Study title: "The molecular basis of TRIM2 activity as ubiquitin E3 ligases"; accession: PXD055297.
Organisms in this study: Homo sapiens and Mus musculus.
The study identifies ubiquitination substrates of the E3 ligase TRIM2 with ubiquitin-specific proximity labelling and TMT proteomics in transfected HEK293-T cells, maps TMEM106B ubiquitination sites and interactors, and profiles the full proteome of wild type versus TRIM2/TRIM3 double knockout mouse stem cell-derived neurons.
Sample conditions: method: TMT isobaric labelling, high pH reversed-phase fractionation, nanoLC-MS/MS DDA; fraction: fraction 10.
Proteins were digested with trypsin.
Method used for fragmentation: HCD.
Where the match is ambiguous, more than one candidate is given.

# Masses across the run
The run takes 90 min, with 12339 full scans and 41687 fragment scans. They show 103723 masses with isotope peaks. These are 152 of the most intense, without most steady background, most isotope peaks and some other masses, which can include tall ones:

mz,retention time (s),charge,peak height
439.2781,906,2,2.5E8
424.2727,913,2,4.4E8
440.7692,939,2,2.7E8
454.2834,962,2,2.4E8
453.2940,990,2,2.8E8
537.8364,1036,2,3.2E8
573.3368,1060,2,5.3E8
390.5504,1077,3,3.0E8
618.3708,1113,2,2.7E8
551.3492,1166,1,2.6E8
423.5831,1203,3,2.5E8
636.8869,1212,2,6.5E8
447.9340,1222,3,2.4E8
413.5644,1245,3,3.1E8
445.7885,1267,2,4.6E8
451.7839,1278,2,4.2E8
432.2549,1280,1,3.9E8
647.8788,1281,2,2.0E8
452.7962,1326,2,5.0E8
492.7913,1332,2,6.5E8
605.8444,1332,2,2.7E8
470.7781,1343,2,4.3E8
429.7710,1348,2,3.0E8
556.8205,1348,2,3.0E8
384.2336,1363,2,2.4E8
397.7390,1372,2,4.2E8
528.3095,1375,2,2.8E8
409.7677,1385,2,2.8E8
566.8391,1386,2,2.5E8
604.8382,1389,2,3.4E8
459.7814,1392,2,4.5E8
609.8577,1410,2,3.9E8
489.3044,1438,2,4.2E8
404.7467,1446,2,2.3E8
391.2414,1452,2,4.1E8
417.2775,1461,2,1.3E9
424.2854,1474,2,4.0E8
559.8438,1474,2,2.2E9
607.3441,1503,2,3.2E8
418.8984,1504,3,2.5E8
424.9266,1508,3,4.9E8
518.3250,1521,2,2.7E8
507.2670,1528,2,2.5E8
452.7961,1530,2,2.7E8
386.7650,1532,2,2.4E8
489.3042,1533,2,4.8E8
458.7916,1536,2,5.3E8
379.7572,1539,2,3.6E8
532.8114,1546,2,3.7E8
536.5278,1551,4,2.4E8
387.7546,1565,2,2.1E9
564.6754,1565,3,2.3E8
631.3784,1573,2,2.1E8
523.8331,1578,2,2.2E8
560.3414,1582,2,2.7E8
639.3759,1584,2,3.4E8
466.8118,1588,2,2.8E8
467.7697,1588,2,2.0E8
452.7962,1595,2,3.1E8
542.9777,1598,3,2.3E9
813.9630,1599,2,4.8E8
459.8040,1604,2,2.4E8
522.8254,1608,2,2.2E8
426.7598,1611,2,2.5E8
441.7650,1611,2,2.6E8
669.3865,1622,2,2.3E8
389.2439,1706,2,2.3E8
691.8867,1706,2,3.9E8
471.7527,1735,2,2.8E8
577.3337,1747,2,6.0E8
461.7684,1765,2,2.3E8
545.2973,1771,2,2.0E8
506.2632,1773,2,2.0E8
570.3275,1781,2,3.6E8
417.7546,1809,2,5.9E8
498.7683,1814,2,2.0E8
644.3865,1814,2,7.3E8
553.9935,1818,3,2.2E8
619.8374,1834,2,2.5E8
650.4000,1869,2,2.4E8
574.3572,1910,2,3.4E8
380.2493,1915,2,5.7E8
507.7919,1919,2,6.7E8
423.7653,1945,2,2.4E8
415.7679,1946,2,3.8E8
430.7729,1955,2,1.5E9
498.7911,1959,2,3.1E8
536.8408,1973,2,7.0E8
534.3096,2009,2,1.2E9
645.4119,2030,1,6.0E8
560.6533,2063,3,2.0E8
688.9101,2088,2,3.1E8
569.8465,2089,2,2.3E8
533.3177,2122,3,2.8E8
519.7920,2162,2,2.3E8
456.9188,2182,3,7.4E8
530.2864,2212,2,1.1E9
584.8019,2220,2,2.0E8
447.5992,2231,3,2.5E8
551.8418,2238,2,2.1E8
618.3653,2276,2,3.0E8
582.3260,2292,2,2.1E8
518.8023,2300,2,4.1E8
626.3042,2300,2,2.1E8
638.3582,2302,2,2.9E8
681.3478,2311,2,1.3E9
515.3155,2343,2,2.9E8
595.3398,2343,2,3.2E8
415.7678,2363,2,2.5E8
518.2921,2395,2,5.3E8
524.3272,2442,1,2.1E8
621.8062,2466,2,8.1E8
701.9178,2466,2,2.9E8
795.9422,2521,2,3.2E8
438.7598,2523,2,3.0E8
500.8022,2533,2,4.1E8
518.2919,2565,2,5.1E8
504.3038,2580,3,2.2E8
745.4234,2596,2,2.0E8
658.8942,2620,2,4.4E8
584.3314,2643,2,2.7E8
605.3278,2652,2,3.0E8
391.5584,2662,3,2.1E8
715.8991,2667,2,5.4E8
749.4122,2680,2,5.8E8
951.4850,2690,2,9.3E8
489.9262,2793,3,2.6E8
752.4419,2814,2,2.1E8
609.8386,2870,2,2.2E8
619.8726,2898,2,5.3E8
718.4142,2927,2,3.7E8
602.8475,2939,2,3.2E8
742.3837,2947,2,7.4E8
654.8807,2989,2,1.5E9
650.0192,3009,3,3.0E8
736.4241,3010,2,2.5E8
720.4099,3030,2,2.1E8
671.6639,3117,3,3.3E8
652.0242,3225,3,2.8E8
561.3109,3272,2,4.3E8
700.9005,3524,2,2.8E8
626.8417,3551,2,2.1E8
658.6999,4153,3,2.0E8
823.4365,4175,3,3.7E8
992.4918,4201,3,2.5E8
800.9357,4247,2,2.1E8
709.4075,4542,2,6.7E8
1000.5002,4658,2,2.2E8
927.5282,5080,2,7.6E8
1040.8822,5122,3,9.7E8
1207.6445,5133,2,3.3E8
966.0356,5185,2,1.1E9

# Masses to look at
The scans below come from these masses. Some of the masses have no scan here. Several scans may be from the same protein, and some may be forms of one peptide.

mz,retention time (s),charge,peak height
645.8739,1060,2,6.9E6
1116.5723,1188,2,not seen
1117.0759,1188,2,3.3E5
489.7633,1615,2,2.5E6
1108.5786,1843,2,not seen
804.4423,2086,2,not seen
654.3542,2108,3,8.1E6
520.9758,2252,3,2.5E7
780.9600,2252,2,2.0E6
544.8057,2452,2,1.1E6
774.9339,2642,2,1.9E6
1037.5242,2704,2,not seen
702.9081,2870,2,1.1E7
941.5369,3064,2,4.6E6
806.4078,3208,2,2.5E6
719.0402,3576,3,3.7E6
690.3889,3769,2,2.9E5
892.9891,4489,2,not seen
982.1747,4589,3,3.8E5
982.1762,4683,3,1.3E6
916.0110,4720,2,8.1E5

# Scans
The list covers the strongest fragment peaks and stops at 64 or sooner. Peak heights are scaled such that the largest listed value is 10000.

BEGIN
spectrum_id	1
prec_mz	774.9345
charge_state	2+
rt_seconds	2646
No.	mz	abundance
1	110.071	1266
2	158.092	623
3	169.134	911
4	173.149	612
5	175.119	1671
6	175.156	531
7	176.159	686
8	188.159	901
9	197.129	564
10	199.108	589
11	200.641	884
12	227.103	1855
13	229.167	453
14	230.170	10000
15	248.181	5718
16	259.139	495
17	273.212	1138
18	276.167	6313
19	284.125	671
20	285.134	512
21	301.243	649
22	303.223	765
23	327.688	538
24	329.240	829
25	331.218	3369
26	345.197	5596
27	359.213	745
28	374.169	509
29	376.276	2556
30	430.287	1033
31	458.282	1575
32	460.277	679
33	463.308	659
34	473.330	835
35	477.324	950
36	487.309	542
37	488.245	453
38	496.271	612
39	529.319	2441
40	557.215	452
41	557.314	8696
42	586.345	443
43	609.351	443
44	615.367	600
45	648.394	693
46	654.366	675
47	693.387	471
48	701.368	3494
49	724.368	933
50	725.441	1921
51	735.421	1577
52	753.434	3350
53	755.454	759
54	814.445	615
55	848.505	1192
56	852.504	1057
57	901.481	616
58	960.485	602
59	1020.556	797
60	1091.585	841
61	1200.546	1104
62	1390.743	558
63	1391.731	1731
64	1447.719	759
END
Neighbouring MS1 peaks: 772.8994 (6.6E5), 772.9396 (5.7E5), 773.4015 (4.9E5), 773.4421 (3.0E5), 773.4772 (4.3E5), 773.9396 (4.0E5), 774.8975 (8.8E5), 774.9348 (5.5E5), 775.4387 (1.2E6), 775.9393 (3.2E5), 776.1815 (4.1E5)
Annotation:
376.276  y1
477.324  y2
648.394  y4
735.421  y5
848.505  y6
1020.556  y8
1091.585  y9
345.197  b1
458.282  b2
529.319  b3
586.345  b4
701.368  b5
814.445  b6
901.481  b7
430.287  a2
230.170  cleaved tag
Sequence: [TMT6plex]-DIAGDISGNTK[TMT6plex]
Estimated probability: 99%
Source protein: Discoidin, CUB and LCCL domain-containing protein 1 (Dcbld1, Q9D4J3)

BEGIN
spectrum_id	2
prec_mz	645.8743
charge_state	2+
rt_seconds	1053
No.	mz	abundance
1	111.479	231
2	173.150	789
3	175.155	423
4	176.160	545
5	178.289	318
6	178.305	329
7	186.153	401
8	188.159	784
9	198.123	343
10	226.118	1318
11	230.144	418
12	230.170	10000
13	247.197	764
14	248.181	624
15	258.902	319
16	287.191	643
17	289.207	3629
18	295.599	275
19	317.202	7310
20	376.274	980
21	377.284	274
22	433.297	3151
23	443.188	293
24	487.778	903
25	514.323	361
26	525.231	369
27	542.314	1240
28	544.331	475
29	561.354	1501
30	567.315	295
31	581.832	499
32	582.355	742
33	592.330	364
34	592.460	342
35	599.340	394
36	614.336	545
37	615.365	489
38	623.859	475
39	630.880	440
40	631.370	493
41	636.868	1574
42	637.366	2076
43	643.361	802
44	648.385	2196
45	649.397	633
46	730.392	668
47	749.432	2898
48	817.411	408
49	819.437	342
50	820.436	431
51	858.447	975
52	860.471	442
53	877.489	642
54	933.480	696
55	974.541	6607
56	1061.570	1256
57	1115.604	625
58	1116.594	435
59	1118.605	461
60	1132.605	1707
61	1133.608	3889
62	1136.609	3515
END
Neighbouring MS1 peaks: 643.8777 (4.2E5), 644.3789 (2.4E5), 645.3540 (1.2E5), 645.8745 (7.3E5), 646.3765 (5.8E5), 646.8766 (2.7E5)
Annotation:
376.274  y1
433.297  y2
561.354  y3
648.385  y4
749.432  y5
877.489  y6
974.541  y7
487.778  y7^2+
317.202  b1
542.314  b3
643.361  b4
730.392  b5
858.447  b6
544.331  y3-NH3
631.370  y4-NH3
860.471  y6-NH3
289.207  a1
514.323  a3
615.365  a4
636.868  precursor-H2O^2+
637.366  precursor-NH3^2+
198.123  internal PQ-CO
226.118  internal PQ
230.170  cleaved tag
Sequence: [TMT6plex]-SPQTSQGK[TMT6plex]
Estimated probability: 99%
Source protein: Pumilio homolog 3 (Pum3, Q8BKS9)

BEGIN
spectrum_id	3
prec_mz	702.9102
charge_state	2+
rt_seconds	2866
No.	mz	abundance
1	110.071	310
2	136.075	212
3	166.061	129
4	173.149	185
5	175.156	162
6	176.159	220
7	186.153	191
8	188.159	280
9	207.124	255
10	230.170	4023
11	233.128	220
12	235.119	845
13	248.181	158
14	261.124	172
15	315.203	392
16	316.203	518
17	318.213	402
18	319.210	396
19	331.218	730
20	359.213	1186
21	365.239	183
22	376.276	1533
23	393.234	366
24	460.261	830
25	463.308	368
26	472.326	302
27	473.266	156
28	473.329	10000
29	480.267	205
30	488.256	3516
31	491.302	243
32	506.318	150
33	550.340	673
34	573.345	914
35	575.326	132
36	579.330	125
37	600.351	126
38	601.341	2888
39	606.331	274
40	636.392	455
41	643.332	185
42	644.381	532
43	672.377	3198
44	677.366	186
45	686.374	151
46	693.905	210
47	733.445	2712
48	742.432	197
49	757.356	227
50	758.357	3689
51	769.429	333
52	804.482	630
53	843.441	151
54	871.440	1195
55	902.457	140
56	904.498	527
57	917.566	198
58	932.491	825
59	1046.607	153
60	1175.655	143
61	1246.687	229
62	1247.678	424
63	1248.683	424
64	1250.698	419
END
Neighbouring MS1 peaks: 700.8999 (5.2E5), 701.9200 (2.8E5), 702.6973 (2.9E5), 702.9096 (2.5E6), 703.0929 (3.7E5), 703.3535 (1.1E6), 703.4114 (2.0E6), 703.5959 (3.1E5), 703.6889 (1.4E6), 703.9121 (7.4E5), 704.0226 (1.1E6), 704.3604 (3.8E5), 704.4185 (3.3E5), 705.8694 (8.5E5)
Annotation:
376.276  y1
473.329  y2
636.392  y3
733.445  y4
804.482  y5
917.566  y6
1046.607  y7
359.213  b1
488.256  b2
601.341  b3
672.377  b4
769.429  b5
932.491  b6
331.218  a1
460.261  a2
573.345  a3
644.381  a4
904.498  a6
693.905  precursor-H2O^2+
233.128  internal PY-CO
261.124  internal PY
136.075  immonium Y
230.170  cleaved tag
Sequence: [TMT6plex]-EELAPYPK[TMT6plex]
Estimated probability: 99%
Source protein: Polyglutamine-binding protein 1 (Pqbp1, Q91VJ5)

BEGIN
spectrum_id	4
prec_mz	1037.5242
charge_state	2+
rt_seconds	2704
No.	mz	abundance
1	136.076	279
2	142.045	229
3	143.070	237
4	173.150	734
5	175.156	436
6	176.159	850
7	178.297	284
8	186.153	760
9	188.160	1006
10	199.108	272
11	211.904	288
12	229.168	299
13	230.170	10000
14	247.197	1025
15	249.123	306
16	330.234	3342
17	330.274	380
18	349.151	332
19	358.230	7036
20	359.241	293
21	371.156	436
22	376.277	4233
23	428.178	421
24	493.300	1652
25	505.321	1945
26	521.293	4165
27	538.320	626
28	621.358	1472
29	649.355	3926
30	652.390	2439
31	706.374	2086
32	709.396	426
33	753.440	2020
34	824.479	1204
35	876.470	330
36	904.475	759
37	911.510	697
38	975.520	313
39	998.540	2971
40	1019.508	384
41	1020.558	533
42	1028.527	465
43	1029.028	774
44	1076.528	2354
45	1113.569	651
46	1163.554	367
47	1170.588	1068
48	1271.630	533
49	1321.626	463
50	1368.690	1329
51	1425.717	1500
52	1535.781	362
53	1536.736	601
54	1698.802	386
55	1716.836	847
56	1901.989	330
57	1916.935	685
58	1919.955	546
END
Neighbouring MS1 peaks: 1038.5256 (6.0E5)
Annotation:
376.277  y1
505.321  y2
652.390  y3
753.440  y4
824.479  y5
911.510  y6
998.540  y7
1113.569  y8
1170.588  y9
1271.630  y10
1368.690  y11
1425.717  y12
1716.836  y14
358.230  b1
521.293  b2
649.355  b3
706.374  b4
904.475  b6
1076.528  b8
1163.554  b9
1321.626  b11
1698.802  b14
1536.736  y13-NH3
330.234  a1
493.300  a2
621.358  a3
1028.527  precursor-H2O^2+
1029.028  precursor-NH3^2+
199.108  internal PT
249.123  internal TF
349.151  internal YQG
371.156  internal PTGD
136.076  immonium Y
230.170  cleaved tag
Sequence: [TMT6plex]-QYQGPTGDSSATFEK[TMT6plex]
Estimated probability: 99%
Source protein: Neutral amino acid transporter B(0) (Slc1a5, P51912)

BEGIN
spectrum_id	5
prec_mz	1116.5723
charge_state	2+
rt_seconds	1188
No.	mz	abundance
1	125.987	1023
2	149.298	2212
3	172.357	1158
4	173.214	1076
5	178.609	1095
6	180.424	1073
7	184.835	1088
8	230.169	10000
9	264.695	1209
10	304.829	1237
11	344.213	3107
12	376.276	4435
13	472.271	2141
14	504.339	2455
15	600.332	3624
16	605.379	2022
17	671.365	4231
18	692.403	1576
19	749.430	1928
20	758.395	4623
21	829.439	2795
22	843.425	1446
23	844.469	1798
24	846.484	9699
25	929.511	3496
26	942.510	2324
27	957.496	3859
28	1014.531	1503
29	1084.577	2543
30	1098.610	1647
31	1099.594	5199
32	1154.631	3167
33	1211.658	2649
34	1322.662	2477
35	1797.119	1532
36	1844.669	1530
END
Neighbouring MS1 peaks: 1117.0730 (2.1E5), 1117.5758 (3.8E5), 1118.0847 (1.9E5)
Annotation:
376.276  y1
504.339  y2
605.379  y3
692.403  y4
749.430  y5
846.484  y6
344.213  b1
472.271  b2
600.332  b3
671.365  b4
758.395  b5
829.439  b6
957.496  b7
1014.531  b8
1154.631  y9-CH4SO
1211.658  y10-CH4SO
1322.662  b11-CH4SO
1084.577  precursor-CH4SO^2+
230.169  cleaved tag
Sequence: [TMT6plex]-NQQASAQGPQM[Oxidation]PGSTQK[TMT6plex]
Estimated probability: 99%
Source protein: Polyhomeotic-like protein 1 (Phc1, Q64028)

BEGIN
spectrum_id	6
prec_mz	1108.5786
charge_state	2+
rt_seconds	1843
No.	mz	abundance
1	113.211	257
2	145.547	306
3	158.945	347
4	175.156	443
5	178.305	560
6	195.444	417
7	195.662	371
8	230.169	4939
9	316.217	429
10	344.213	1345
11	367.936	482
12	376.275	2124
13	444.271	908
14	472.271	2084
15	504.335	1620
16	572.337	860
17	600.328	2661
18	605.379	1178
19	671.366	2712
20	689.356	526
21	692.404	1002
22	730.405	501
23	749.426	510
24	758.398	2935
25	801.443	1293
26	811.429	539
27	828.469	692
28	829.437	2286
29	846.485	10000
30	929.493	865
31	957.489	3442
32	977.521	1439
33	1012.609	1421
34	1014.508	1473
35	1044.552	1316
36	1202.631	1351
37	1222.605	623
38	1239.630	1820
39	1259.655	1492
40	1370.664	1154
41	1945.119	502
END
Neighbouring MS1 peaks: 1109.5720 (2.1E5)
Against scan 5, this peptide measures about 15.99 Da lighter. Recurring here: that scan's b7, b8, y1, y2, y3, y4, y5 and y6.
Annotation:
376.275  y1
504.335  y2
605.379  y3
692.404  y4
749.426  y5
846.485  y6
977.521  y7
1202.631  y9
1259.655  y10
344.213  b1
472.271  b2
600.328  b3
671.366  b4
758.398  b5
829.437  b6
957.489  b7
1014.508  b8
1239.630  b10
1370.664  b11
828.469  y6-H2O
811.429  b6-H2O
1222.605  b10-NH3
316.217  a1
444.271  a2
572.337  a3
730.405  a5
801.443  a6
929.493  a7
230.169  cleaved tag
Sequence: [TMT6plex]-NQQASAQGPQMPGSTQK[TMT6plex]
Estimated probability: 99%
Source protein: Polyhomeotic-like protein 1 (Phc1, Q64028)

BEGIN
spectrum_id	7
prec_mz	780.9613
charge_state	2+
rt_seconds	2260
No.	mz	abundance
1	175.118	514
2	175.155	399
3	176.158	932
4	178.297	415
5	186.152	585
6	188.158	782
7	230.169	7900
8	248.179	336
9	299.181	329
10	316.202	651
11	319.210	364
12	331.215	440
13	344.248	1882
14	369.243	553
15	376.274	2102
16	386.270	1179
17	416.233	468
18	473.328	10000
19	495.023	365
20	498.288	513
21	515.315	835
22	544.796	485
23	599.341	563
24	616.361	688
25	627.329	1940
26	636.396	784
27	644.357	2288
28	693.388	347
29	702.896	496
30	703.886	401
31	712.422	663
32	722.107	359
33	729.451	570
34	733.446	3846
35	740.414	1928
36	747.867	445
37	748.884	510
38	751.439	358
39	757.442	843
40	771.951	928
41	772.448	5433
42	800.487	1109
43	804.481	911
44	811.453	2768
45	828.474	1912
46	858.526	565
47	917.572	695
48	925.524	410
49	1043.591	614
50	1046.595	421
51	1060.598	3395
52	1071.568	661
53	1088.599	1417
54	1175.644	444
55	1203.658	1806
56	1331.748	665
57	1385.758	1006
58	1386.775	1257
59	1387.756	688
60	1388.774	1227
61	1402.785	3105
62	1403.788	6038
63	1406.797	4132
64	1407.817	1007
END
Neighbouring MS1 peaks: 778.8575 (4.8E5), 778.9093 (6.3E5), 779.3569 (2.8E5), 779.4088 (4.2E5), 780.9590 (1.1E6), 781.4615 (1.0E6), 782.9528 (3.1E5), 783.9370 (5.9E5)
Relative to scan 3, the neutral mass is about 156.10 Da heavier. Recurring here: scan 3's y1, y2, y3, y4, y5, y6 and y7. Shifted by that mass: scan 3's b1 to 515.315 (b2 here), b2 to 644.357 (b3 here), b3 to 757.442 (b4 here), b4 to 828.474 (b5 here), b5 to 925.524 (b6 here).
Annotation:
376.274  y1
473.328  y2
636.396  y3
733.446  y4
804.481  y5
917.572  y6
1046.595  y7
1175.644  y8
386.270  b1
515.315  b2
644.357  b3
757.442  b4
828.474  b5
925.524  b6
1088.599  b7
544.796  b7^2+
498.288  b2-NH3
627.329  b3-NH3
740.414  b4-NH3
811.453  b5-NH3
1071.568  b7-NH3
616.361  a3
800.487  a5
1060.598  a7
771.951  precursor-H2O^2+
772.448  precursor-NH3^2+
230.169  cleaved tag
Sequence: [TMT6plex]-REELAPYPK[TMT6plex]
Estimated probability: 99%
Source protein: Polyglutamine-binding protein 1 (Pqbp1, Q91VJ5)

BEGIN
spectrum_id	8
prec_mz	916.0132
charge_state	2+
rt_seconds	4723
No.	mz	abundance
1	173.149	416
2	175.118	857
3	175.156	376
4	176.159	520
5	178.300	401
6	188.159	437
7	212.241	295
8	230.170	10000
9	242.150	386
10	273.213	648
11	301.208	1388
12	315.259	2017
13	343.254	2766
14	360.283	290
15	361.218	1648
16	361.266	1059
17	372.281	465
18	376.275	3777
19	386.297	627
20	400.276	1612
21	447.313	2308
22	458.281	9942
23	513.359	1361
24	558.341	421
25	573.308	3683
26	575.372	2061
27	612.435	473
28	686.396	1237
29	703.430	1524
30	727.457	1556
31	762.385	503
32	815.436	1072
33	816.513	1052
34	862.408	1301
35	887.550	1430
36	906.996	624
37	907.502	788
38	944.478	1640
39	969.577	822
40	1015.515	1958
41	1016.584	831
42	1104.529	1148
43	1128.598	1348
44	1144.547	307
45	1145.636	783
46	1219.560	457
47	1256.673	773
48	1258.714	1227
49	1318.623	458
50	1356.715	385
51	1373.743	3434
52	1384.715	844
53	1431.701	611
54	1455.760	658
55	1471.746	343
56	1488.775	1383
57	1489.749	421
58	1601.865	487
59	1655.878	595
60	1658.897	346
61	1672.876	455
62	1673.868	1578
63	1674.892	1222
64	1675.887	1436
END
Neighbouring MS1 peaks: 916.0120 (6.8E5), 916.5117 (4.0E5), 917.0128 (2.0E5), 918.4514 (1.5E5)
Annotation:
376.275  y1
447.313  y2
575.372  y3
703.430  y4
816.513  y5
887.550  y6
1016.584  y7
1145.636  y8
1258.714  y9
1373.743  y10
1488.775  y11
343.254  b1
458.281  b2
573.308  b3
686.396  b4
815.436  b5
944.478  b6
1015.515  b7
1128.598  b8
1384.715  b10
1455.760  b11
558.341  y3-NH3
1356.715  y10-NH3
1471.746  y11-NH3
315.259  a1
907.502  precursor-NH3^2+
242.150  internal LQ
230.170  cleaved tag
Sequence: [TMT6plex]-LN[Deamidated]DLEEALQQAK[TMT6plex]
Estimated probability: 99%
Source protein: Keratin, type II cytoskeletal 2 epidermal (KRT2, P35908, Homo sapiens) (or a close relative), a common contaminant

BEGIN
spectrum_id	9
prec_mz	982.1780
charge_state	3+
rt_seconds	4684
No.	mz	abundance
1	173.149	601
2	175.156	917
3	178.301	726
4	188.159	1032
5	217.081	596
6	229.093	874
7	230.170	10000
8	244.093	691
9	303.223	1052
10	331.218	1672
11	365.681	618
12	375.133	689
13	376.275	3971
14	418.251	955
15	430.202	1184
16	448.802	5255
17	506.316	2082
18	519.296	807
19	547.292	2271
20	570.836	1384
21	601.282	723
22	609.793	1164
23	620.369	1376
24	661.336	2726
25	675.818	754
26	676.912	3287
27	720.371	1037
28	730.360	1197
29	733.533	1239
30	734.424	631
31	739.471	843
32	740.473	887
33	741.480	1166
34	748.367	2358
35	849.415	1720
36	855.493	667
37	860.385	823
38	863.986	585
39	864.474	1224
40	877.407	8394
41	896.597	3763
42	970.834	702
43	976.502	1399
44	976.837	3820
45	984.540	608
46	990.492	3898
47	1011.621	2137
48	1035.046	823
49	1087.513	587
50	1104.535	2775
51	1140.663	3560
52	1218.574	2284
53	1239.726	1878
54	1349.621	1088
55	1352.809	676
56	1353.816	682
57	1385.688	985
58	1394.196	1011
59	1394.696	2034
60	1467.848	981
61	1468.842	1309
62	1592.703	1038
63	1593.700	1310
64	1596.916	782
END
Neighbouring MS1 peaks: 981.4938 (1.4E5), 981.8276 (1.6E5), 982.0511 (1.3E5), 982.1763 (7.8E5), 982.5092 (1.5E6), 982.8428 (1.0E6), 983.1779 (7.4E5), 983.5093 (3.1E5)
Annotation:
376.275  y1
733.533  y2
896.597  y3
448.802  y3^2+
1011.621  y4
506.316  y4^2+
1140.663  y5
570.836  y5^2+
1239.726  y6
620.369  y6^2+
1352.809  y7
676.912  y7^2+
1467.848  y8
734.424  y8^2+
331.218  b1
418.251  b2
547.292  b3
661.336  b4
748.367  b5
877.407  b6
990.492  b7
1104.535  b8
1218.574  b9
1349.621  b10
1592.703  b12
730.360  b5-H2O
860.385  b6-NH3
1087.513  b8-NH3
303.223  a1
519.296  a3
720.371  a5
849.415  a6
976.502  precursor-NH3^3+
217.081  internal SQ[Deamidated]
229.093  internal NN
244.093  internal Q[Deamidated]N
375.133  internal MQD
230.170  cleaved tag
976.837  precursor-NH3^3+ isotope
1353.816  y7 isotope
1468.842  y8 isotope
1593.700  b12 isotope
Sequence: [TMT6plex]-TSQ[Deamidated]NSELNNMQDLVEDYK[TMT6plex]K[TMT6plex]
Estimated probability: 90%
Runners-up: [TMT6plex]-TSQN[Deamidated]SELNNMQDLVEDYK[TMT6plex]K[TMT6plex] (confidence 10%)
These differ only in where the modification sits.
Source protein: Keratin, type II cytoskeletal 2 epidermal (KRT2, P35908, Homo sapiens) (or a close relative), a common contaminant

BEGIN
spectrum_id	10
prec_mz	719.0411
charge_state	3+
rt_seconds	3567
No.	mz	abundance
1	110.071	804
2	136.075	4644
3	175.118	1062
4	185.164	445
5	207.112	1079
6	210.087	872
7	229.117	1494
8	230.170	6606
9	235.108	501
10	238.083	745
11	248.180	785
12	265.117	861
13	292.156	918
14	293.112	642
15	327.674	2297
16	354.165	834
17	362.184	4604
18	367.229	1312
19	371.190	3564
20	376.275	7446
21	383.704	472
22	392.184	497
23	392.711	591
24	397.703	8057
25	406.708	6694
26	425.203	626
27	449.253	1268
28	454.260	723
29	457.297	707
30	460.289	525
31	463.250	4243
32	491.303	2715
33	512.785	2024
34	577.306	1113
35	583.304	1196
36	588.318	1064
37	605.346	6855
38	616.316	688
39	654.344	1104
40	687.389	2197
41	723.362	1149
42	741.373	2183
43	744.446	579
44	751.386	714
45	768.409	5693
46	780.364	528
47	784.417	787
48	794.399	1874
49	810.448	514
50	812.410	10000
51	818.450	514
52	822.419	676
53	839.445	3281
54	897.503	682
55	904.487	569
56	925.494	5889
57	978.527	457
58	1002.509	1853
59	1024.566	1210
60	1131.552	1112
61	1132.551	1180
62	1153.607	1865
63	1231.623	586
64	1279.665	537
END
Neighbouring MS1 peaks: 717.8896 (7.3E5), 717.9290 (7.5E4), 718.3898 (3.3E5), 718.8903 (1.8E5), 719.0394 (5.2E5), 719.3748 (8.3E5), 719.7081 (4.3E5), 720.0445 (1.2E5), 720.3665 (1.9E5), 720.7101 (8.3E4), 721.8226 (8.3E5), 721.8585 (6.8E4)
Annotation:
376.275  y1
491.303  y2
605.346  y3
768.409  y4
839.445  y5
1002.509  y6
1131.552  y7
751.386  y11^2+
367.229  b1
454.260  b2
583.304  b3
292.156  b3^2+
654.344  b4
327.674  b4^2+
741.373  b5
371.190  b5^2+
812.410  b6
406.708  b6^2+
925.494  b7
463.250  b7^2+
1024.566  b8
512.785  b8^2+
1153.607  b9
577.306  b9^2+
588.318  y3-NH3
822.419  y5-NH3
723.362  b5-H2O
362.184  b5-H2O^2+
794.399  b6-H2O
397.703  b6-H2O^2+
784.417  a6
897.503  a7
207.112  internal YA-CO
229.117  internal VE
235.108  internal YA
265.117  internal EY-CO
293.112  internal EY
392.184  internal VEY
110.071  immonium H
136.075  immonium Y
230.170  cleaved tag
1132.551  y7 isotope
Sequence: [TMT6plex]-HSEASAIVEYAYNDK[TMT6plex]
Estimated probability: 99%
Source protein: Pumilio homolog 3 (Pum3, Q8BKS9)

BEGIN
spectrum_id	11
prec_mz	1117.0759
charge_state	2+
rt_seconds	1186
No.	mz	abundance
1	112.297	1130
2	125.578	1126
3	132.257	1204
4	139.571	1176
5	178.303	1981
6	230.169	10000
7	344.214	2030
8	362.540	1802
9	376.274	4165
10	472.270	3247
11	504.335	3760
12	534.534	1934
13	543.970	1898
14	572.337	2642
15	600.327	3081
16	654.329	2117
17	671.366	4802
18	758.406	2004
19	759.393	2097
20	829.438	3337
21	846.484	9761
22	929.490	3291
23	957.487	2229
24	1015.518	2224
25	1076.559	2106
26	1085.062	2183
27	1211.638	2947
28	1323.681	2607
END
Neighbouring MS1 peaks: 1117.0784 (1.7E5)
Annotation:
376.274  y1
504.335  y2
846.484  y6
344.214  b1
472.270  b2
600.327  b3
671.366  b4
758.406  b5
829.438  b6
957.487  b7
654.329  b4-NH3
572.337  a3
230.169  cleaved tag
Sequence: [TMT6plex]-NQQASAQGPQM[Oxidation]PGSTQK[TMT6plex] at M+1
Estimated probability: 95%
Source protein: Polyhomeotic-like protein 1 (Phc1, Q64028)

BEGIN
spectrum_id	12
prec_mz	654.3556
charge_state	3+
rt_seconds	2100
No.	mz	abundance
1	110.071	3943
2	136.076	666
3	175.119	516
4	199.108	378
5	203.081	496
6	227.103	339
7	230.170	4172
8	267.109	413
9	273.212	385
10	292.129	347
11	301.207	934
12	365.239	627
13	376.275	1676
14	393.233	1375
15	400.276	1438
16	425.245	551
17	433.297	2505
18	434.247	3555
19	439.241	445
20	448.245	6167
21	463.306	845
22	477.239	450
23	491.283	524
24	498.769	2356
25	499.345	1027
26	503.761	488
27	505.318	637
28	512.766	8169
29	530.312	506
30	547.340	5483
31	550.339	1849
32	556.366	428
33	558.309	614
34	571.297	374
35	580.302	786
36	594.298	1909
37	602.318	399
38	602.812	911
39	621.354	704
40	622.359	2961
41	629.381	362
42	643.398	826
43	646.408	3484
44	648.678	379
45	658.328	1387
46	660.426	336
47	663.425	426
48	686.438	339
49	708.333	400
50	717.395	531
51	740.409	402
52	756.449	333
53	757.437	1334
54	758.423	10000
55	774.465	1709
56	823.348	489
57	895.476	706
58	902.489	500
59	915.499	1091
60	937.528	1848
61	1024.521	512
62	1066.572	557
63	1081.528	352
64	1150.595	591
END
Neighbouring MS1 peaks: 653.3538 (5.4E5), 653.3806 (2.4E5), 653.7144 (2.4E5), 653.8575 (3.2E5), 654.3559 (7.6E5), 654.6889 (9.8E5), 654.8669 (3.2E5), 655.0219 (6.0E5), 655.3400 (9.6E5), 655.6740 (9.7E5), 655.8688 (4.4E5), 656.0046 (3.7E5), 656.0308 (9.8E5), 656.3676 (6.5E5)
Annotation:
376.275  y1
433.297  y2
547.340  y3
646.408  y4
774.465  y5
937.528  y6
1066.572  y7
602.318  y8^2+
301.207  b1
400.276  b2
499.345  b3
556.366  b4
643.398  b5
758.423  b6
895.476  b7
448.245  b7^2+
1024.521  b8
512.766  b8^2+
594.298  b9^2+
658.328  b10^2+
530.312  y3-NH3
629.381  y4-NH3
757.437  y5-NH3
740.409  b6-H2O
439.241  b7-H2O^2+
503.761  b8-H2O^2+
273.212  a1
648.678  precursor-NH3^3+
267.109  internal HE
292.129  internal YQ
110.071  immonium H
136.076  immonium Y
230.170  cleaved tag
Sequence: [TMT6plex]-AVVGSDHEYQVNGK[TMT6plex]
Estimated probability: 99%
Source protein: Septin-9 (Septin9, Q80UG5)

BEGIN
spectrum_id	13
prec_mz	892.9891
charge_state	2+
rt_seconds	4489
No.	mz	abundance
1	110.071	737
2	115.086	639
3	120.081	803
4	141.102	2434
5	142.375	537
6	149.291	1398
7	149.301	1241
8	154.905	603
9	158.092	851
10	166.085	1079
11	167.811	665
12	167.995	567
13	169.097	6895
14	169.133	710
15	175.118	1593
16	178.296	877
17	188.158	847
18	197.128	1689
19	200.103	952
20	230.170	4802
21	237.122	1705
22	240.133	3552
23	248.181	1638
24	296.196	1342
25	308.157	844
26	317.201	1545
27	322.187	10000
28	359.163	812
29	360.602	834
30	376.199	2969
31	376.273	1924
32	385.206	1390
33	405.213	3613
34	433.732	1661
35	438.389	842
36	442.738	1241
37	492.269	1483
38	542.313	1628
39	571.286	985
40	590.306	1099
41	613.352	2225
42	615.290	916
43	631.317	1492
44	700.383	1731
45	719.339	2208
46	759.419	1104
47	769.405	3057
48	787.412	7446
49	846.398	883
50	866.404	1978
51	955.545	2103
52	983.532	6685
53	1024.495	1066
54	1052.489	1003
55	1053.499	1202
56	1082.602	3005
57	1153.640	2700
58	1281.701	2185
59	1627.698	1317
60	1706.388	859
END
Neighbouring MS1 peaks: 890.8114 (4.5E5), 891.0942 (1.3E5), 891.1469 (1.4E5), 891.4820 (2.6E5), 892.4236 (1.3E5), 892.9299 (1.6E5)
Annotation:
166.085  y1
237.122  y2
308.157  y3
405.213  y4
542.313  b4
613.352  b5
700.383  b6
787.412  b7
983.532  b9
1082.602  b10
1153.640  b11
1281.701  b12
769.405  b7-H2O
759.419  a7
955.545  a9
240.133  internal PAA
296.196  internal PVV
120.081  immonium F
230.170  cleaved tag
Sequence: [TMT6plex]-GGPTASSPVVAQVPAAF
Estimated probability: 99%
Source protein: Polyhomeotic-like protein 1 (Phc1, Q64028)

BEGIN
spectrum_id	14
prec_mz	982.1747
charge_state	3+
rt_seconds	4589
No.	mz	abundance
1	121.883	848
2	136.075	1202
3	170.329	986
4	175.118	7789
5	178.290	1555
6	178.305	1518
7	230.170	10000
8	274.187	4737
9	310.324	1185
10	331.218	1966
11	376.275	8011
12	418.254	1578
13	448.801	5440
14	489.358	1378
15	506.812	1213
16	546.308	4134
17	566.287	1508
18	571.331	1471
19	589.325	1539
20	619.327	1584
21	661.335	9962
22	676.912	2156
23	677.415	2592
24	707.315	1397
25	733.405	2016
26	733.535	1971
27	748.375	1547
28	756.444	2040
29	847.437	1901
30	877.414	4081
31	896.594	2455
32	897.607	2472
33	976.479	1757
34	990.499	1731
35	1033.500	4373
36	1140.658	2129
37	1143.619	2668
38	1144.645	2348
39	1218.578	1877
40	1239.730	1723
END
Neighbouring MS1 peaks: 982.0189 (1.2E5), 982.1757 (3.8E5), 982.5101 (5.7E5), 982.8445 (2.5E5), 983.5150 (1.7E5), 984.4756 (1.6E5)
Same precursor as scan 9, but 2 min earlier. A modification may sit on another residue here, which would move the fragments between the two sites. Recurring here: that scan's b9, y1, y2, y3, y3^2+, y5, y6 and y7^2+.
Annotation:
376.275  y1
733.535  y2
896.594  y3
448.801  y3^2+
1140.658  y5
1239.730  y6
676.912  y7^2+
331.218  b1
418.254  b2
546.308  b3
661.335  b4
748.375  b5
877.414  b6
990.499  b7
1218.578  b9
136.075  immonium Y
230.170  cleaved tag
677.415  y7^2+ isotope
Sequence: [TMT6plex]-TSQN[Deamidated]SELNNMQDLVEDYK[TMT6plex]K[TMT6plex]
Estimated probability: 98%
Source protein: Keratin, type II cytoskeletal 2 epidermal (KRT2, P35908, Homo sapiens) (or a close relative), a common contaminant

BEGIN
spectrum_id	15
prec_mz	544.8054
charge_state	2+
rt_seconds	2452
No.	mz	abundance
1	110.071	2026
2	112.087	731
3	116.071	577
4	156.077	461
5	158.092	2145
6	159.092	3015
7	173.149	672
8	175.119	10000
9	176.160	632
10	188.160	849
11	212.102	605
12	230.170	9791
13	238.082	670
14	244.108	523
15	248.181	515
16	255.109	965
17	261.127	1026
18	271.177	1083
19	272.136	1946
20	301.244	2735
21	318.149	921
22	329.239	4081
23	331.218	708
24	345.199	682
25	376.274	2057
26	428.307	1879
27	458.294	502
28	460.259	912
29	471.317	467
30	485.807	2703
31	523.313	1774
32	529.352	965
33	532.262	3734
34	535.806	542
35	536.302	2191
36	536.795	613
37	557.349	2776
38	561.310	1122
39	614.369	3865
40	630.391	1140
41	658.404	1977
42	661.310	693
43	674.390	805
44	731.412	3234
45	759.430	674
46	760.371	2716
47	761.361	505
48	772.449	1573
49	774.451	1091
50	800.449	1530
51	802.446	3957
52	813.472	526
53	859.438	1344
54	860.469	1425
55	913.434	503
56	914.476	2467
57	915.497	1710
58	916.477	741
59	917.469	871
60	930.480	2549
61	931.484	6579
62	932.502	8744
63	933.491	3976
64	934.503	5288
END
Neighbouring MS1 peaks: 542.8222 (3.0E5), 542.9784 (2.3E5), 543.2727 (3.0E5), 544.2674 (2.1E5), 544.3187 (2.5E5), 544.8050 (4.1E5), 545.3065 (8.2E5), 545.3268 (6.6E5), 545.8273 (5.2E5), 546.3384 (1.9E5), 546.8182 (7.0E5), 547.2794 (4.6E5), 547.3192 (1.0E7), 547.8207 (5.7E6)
Annotation:
175.119  y1
532.262  y4
661.310  y5
760.371  y6
329.239  b1
428.307  b2
557.349  b3
614.369  b4
800.449  b5
158.092  y1-NH3
272.136  y2-NH3
301.244  a1
529.352  a3
772.449  a5
535.806  precursor-H2O^2+
112.087  immonium R-NH3
159.092  immonium W
230.170  cleaved tag
Sequence: [TMT6plex]-VVEGWNR
Estimated probability: 99%
Source protein: Centrobin (Cntrob, Q8CB62)

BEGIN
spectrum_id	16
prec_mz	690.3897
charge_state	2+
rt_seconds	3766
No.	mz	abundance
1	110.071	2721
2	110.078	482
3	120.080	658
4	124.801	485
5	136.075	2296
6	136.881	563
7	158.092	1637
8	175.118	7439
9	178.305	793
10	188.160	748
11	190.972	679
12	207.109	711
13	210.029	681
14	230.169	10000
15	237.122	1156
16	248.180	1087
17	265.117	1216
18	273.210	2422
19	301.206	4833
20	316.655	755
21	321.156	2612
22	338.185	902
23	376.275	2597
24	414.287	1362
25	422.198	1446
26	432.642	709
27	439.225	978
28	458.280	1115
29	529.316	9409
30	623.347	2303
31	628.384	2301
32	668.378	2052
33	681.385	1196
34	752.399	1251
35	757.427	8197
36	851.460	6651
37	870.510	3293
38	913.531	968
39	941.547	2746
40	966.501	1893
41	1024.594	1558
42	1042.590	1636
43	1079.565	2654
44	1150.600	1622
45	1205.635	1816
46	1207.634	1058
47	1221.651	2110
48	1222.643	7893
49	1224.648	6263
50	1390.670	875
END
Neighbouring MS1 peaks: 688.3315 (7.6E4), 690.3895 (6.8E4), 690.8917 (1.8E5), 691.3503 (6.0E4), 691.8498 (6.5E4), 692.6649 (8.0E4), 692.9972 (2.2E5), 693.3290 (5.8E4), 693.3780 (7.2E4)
Annotation:
175.118  y1
338.185  y2
439.225  y3
623.347  y5
752.399  y6
851.460  y7
1079.565  y9
301.206  b1
414.287  b2
529.316  b3
628.384  b4
757.427  b5
870.510  b6
941.547  b7
1042.590  b8
158.092  y1-NH3
321.156  y2-NH3
422.198  y3-NH3
1024.594  b8-H2O
273.210  a1
681.385  precursor-H2O^2+
237.122  internal TY-CO
265.117  internal TY
136.075  immonium Y
230.169  cleaved tag
Sequence: [TMT6plex]-ALDVEIATYR
Estimated probability: 99%
Source protein: Keratin, type II cytoskeletal 2 epidermal (KRT2, P35908, Homo sapiens) (or a close relative), a common contaminant

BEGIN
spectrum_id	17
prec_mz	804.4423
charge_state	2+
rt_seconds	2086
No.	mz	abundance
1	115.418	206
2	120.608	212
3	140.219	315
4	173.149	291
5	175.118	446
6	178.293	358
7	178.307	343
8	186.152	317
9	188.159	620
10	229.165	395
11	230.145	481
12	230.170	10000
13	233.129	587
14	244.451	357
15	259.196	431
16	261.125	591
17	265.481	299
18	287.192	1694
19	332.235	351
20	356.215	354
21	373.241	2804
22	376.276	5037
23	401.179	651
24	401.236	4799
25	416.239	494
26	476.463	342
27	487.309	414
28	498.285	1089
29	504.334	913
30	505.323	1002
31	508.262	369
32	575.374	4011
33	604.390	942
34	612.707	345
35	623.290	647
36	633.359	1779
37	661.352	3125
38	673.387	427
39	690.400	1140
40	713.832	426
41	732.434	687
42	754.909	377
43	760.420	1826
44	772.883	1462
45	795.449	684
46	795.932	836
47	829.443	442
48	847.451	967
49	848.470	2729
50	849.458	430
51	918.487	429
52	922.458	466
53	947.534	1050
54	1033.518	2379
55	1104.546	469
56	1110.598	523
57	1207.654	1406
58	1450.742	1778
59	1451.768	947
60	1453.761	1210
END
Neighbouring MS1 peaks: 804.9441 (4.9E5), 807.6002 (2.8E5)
Annotation:
376.276  y1
504.334  y2
575.374  y3
690.400  y4
848.470  y6
947.534  y7
1110.598  y8
1207.654  y9
287.192  b1
401.236  b2
498.285  b3
661.352  b4
760.420  b5
847.451  b6
918.487  b7
1033.518  b8
1104.546  b9
487.309  y2-NH3
829.443  b6-H2O
259.196  a1
373.241  a2
633.359  a4
795.449  precursor-H2O^2+
795.932  precursor-NH3^2+
233.129  internal PY-CO
261.125  internal PY
230.170  cleaved tag
Sequence: [TMT6plex]-GNPYVSADAQK[TMT6plex]
Estimated probability: 99%
Source protein: Discoidin, CUB and LCCL domain-containing protein 1 (Dcbld1, Q9D4J3)

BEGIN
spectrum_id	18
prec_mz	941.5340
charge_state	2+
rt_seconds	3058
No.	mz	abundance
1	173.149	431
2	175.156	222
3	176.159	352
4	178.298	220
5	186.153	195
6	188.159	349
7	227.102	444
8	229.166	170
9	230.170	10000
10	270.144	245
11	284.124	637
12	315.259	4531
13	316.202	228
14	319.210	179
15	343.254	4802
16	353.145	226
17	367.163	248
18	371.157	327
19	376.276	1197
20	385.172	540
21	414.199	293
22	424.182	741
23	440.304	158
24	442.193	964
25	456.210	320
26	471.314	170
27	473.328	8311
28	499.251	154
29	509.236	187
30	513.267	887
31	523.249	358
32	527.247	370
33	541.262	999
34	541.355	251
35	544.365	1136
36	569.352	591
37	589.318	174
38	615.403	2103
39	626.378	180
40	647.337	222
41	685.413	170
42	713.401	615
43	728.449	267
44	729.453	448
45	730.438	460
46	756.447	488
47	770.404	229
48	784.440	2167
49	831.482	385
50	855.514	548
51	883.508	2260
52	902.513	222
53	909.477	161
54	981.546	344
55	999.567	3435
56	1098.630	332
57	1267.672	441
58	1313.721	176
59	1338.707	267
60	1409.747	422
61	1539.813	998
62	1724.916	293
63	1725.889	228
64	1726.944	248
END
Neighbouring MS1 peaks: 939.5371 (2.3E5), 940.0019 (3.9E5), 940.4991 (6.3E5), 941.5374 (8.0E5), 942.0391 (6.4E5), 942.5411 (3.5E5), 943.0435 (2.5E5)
Annotation:
376.276  y1
473.328  y2
544.365  y3
615.403  y4
831.482  y6
902.513  y7
999.567  y8
1098.630  y9
1313.721  y12
1539.813  y14
343.254  b1
440.304  b2
569.352  b3
626.378  b4
713.401  b5
784.440  b6
883.508  b7
1267.672  b11
1338.707  b12
1409.747  b13
315.259  a1
541.355  a3
685.413  a5
756.447  a6
855.514  a7
227.102  internal PE
270.144  internal PAT
284.124  internal PEG
371.157  internal PEGS
385.172  internal PATD
442.193  internal PEGSA
456.210  internal PATDA
527.247  internal PATDAA
541.262  internal PEGSAV
230.170  cleaved tag
Sequence: [TMT6plex]-IPEGSAVPATDAAPK[TMT6plex]
Estimated probability: 99%
Source protein: Septin-9 (Septin9, Q80UG5)

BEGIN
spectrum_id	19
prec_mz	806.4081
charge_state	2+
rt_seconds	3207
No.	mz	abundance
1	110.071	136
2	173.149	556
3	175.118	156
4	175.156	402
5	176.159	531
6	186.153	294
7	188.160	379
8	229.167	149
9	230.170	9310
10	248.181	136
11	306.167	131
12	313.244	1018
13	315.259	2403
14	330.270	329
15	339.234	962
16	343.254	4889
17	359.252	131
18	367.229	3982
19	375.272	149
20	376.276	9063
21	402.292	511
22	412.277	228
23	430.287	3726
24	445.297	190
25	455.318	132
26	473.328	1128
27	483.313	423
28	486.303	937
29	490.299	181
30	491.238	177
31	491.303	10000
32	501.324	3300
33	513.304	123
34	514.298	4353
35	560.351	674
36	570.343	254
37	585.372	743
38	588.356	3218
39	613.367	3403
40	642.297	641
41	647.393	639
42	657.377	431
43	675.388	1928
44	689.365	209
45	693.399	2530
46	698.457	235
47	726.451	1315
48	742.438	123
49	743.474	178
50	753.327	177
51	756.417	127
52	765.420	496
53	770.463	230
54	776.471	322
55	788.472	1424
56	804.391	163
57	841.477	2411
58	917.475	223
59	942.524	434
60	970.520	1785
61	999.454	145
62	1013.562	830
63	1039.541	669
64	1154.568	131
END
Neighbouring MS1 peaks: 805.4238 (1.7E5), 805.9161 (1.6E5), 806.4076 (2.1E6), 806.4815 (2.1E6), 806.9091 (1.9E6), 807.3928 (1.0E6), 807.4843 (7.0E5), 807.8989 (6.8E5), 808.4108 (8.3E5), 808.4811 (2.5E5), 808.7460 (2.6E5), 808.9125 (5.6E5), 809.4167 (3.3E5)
Annotation:
376.276  y1
491.303  y2
642.297  y3
999.454  y6
367.229  b1
514.298  b2
613.367  b3
726.451  b4
841.477  b5
970.520  b6
359.252  y1-NH3
753.327  y4-H2O
339.234  a1
486.303  a2
585.372  a3
698.457  a4
942.524  a6
110.071  immonium H
230.170  cleaved tag
Sequence: [TMT6plex]-HFVLDEC[Trioxidation]DK[TMT6plex]
Estimated probability: 90%
Source protein: ATP-dependent RNA helicase DDX39A (Ddx39a, Q8VDW0)

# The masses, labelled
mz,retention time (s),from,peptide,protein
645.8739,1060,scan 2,[TMT6plex]-SPQTSQGK[TMT6plex],Pum3
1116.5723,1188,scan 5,[TMT6plex]-NQQASAQGPQM[Oxidation]PGSTQK[TMT6plex],Phc1
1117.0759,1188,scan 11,[TMT6plex]-NQQASAQGPQM[Oxidation]PGSTQK[TMT6plex] at M+1,Phc1
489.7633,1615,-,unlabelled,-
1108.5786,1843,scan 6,[TMT6plex]-NQQASAQGPQMPGSTQK[TMT6plex],Phc1
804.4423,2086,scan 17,[TMT6plex]-GNPYVSADAQK[TMT6plex],Dcbld1
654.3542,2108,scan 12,[TMT6plex]-AVVGSDHEYQVNGK[TMT6plex],Septin9
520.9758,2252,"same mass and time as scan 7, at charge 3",[TMT6plex]-REELAPYPK[TMT6plex],Pqbp1
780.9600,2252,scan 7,[TMT6plex]-REELAPYPK[TMT6plex],Pqbp1
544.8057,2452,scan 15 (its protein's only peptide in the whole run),[TMT6plex]-VVEGWNR,Cntrob (rests on one peptide)
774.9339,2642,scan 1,[TMT6plex]-DIAGDISGNTK[TMT6plex],Dcbld1
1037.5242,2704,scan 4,[TMT6plex]-QYQGPTGDSSATFEK[TMT6plex],Slc1a5
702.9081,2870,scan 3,[TMT6plex]-EELAPYPK[TMT6plex],Pqbp1
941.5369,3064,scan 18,[TMT6plex]-IPEGSAVPATDAAPK[TMT6plex],Septin9
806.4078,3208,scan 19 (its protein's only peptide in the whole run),[TMT6plex]-HFVLDEC[Trioxidation]DK[TMT6plex],Ddx39a (rests on one peptide)
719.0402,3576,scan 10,[TMT6plex]-HSEASAIVEYAYNDK[TMT6plex],Pum3
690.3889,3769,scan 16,[TMT6plex]-ALDVEIATYR,"KRT2 of Homo sapiens (or a close relative), a contaminant"
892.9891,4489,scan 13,[TMT6plex]-GGPTASSPVVAQVPAAF,Phc1
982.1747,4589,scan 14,[TMT6plex]-TSQN[Deamidated]SELNNMQDLVEDYK[TMT6plex]K[TMT6plex],"KRT2 of Homo sapiens (or a close relative), a contaminant"
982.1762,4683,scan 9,[TMT6plex]-TSQ[Deamidated]NSELNNMQDLVEDYK[TMT6plex]K[TMT6plex] (site uncertain),"KRT2 of Homo sapiens (or a close relative), a contaminant"
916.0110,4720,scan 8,[TMT6plex]-LN[Deamidated]DLEEALQQAK[TMT6plex],"KRT2 of Homo sapiens (or a close relative), a contaminant"

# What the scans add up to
- Scans 1 and 17: 2 peptides of Discoidin, CUB and LCCL domain-containing protein 1 (Dcbld1, Q9D4J3). These scans cover residues 171-181 and 279-289 of its 503 residues.
- Scans 2 and 10: 2 peptides of Pumilio homolog 3 (Pum3, Q8BKS9). These scans cover residues 13-20 and 247-261 of its 647 residues.
- Scans 3 and 7: 2 peptides of Polyglutamine-binding protein 1 (Pqbp1, Q91VJ5). These scans cover residues 179-187 of its 263 residues.
- Scans 5, 6, 11 and 13: 2 peptides of Polyhomeotic-like protein 1 (Phc1, Q64028). These scans cover residues 212-228 and 613-629 of its 1010 residues.
- Scans 8, 9, 14 and 16: 3 peptides of Keratin, type II cytoskeletal 2 epidermal (KRT2, P35908, Homo sapiens), a common contaminant. These scans cover residues 248-266, 442-453 and 472-481 of its 639 residues. 1 of the peptides could also come from a close relative.
- Scans 12 and 18: 2 peptides of Septin-9 (Septin9, Q80UG5). These scans cover residues 173-187 and 496-509 of its 583 residues.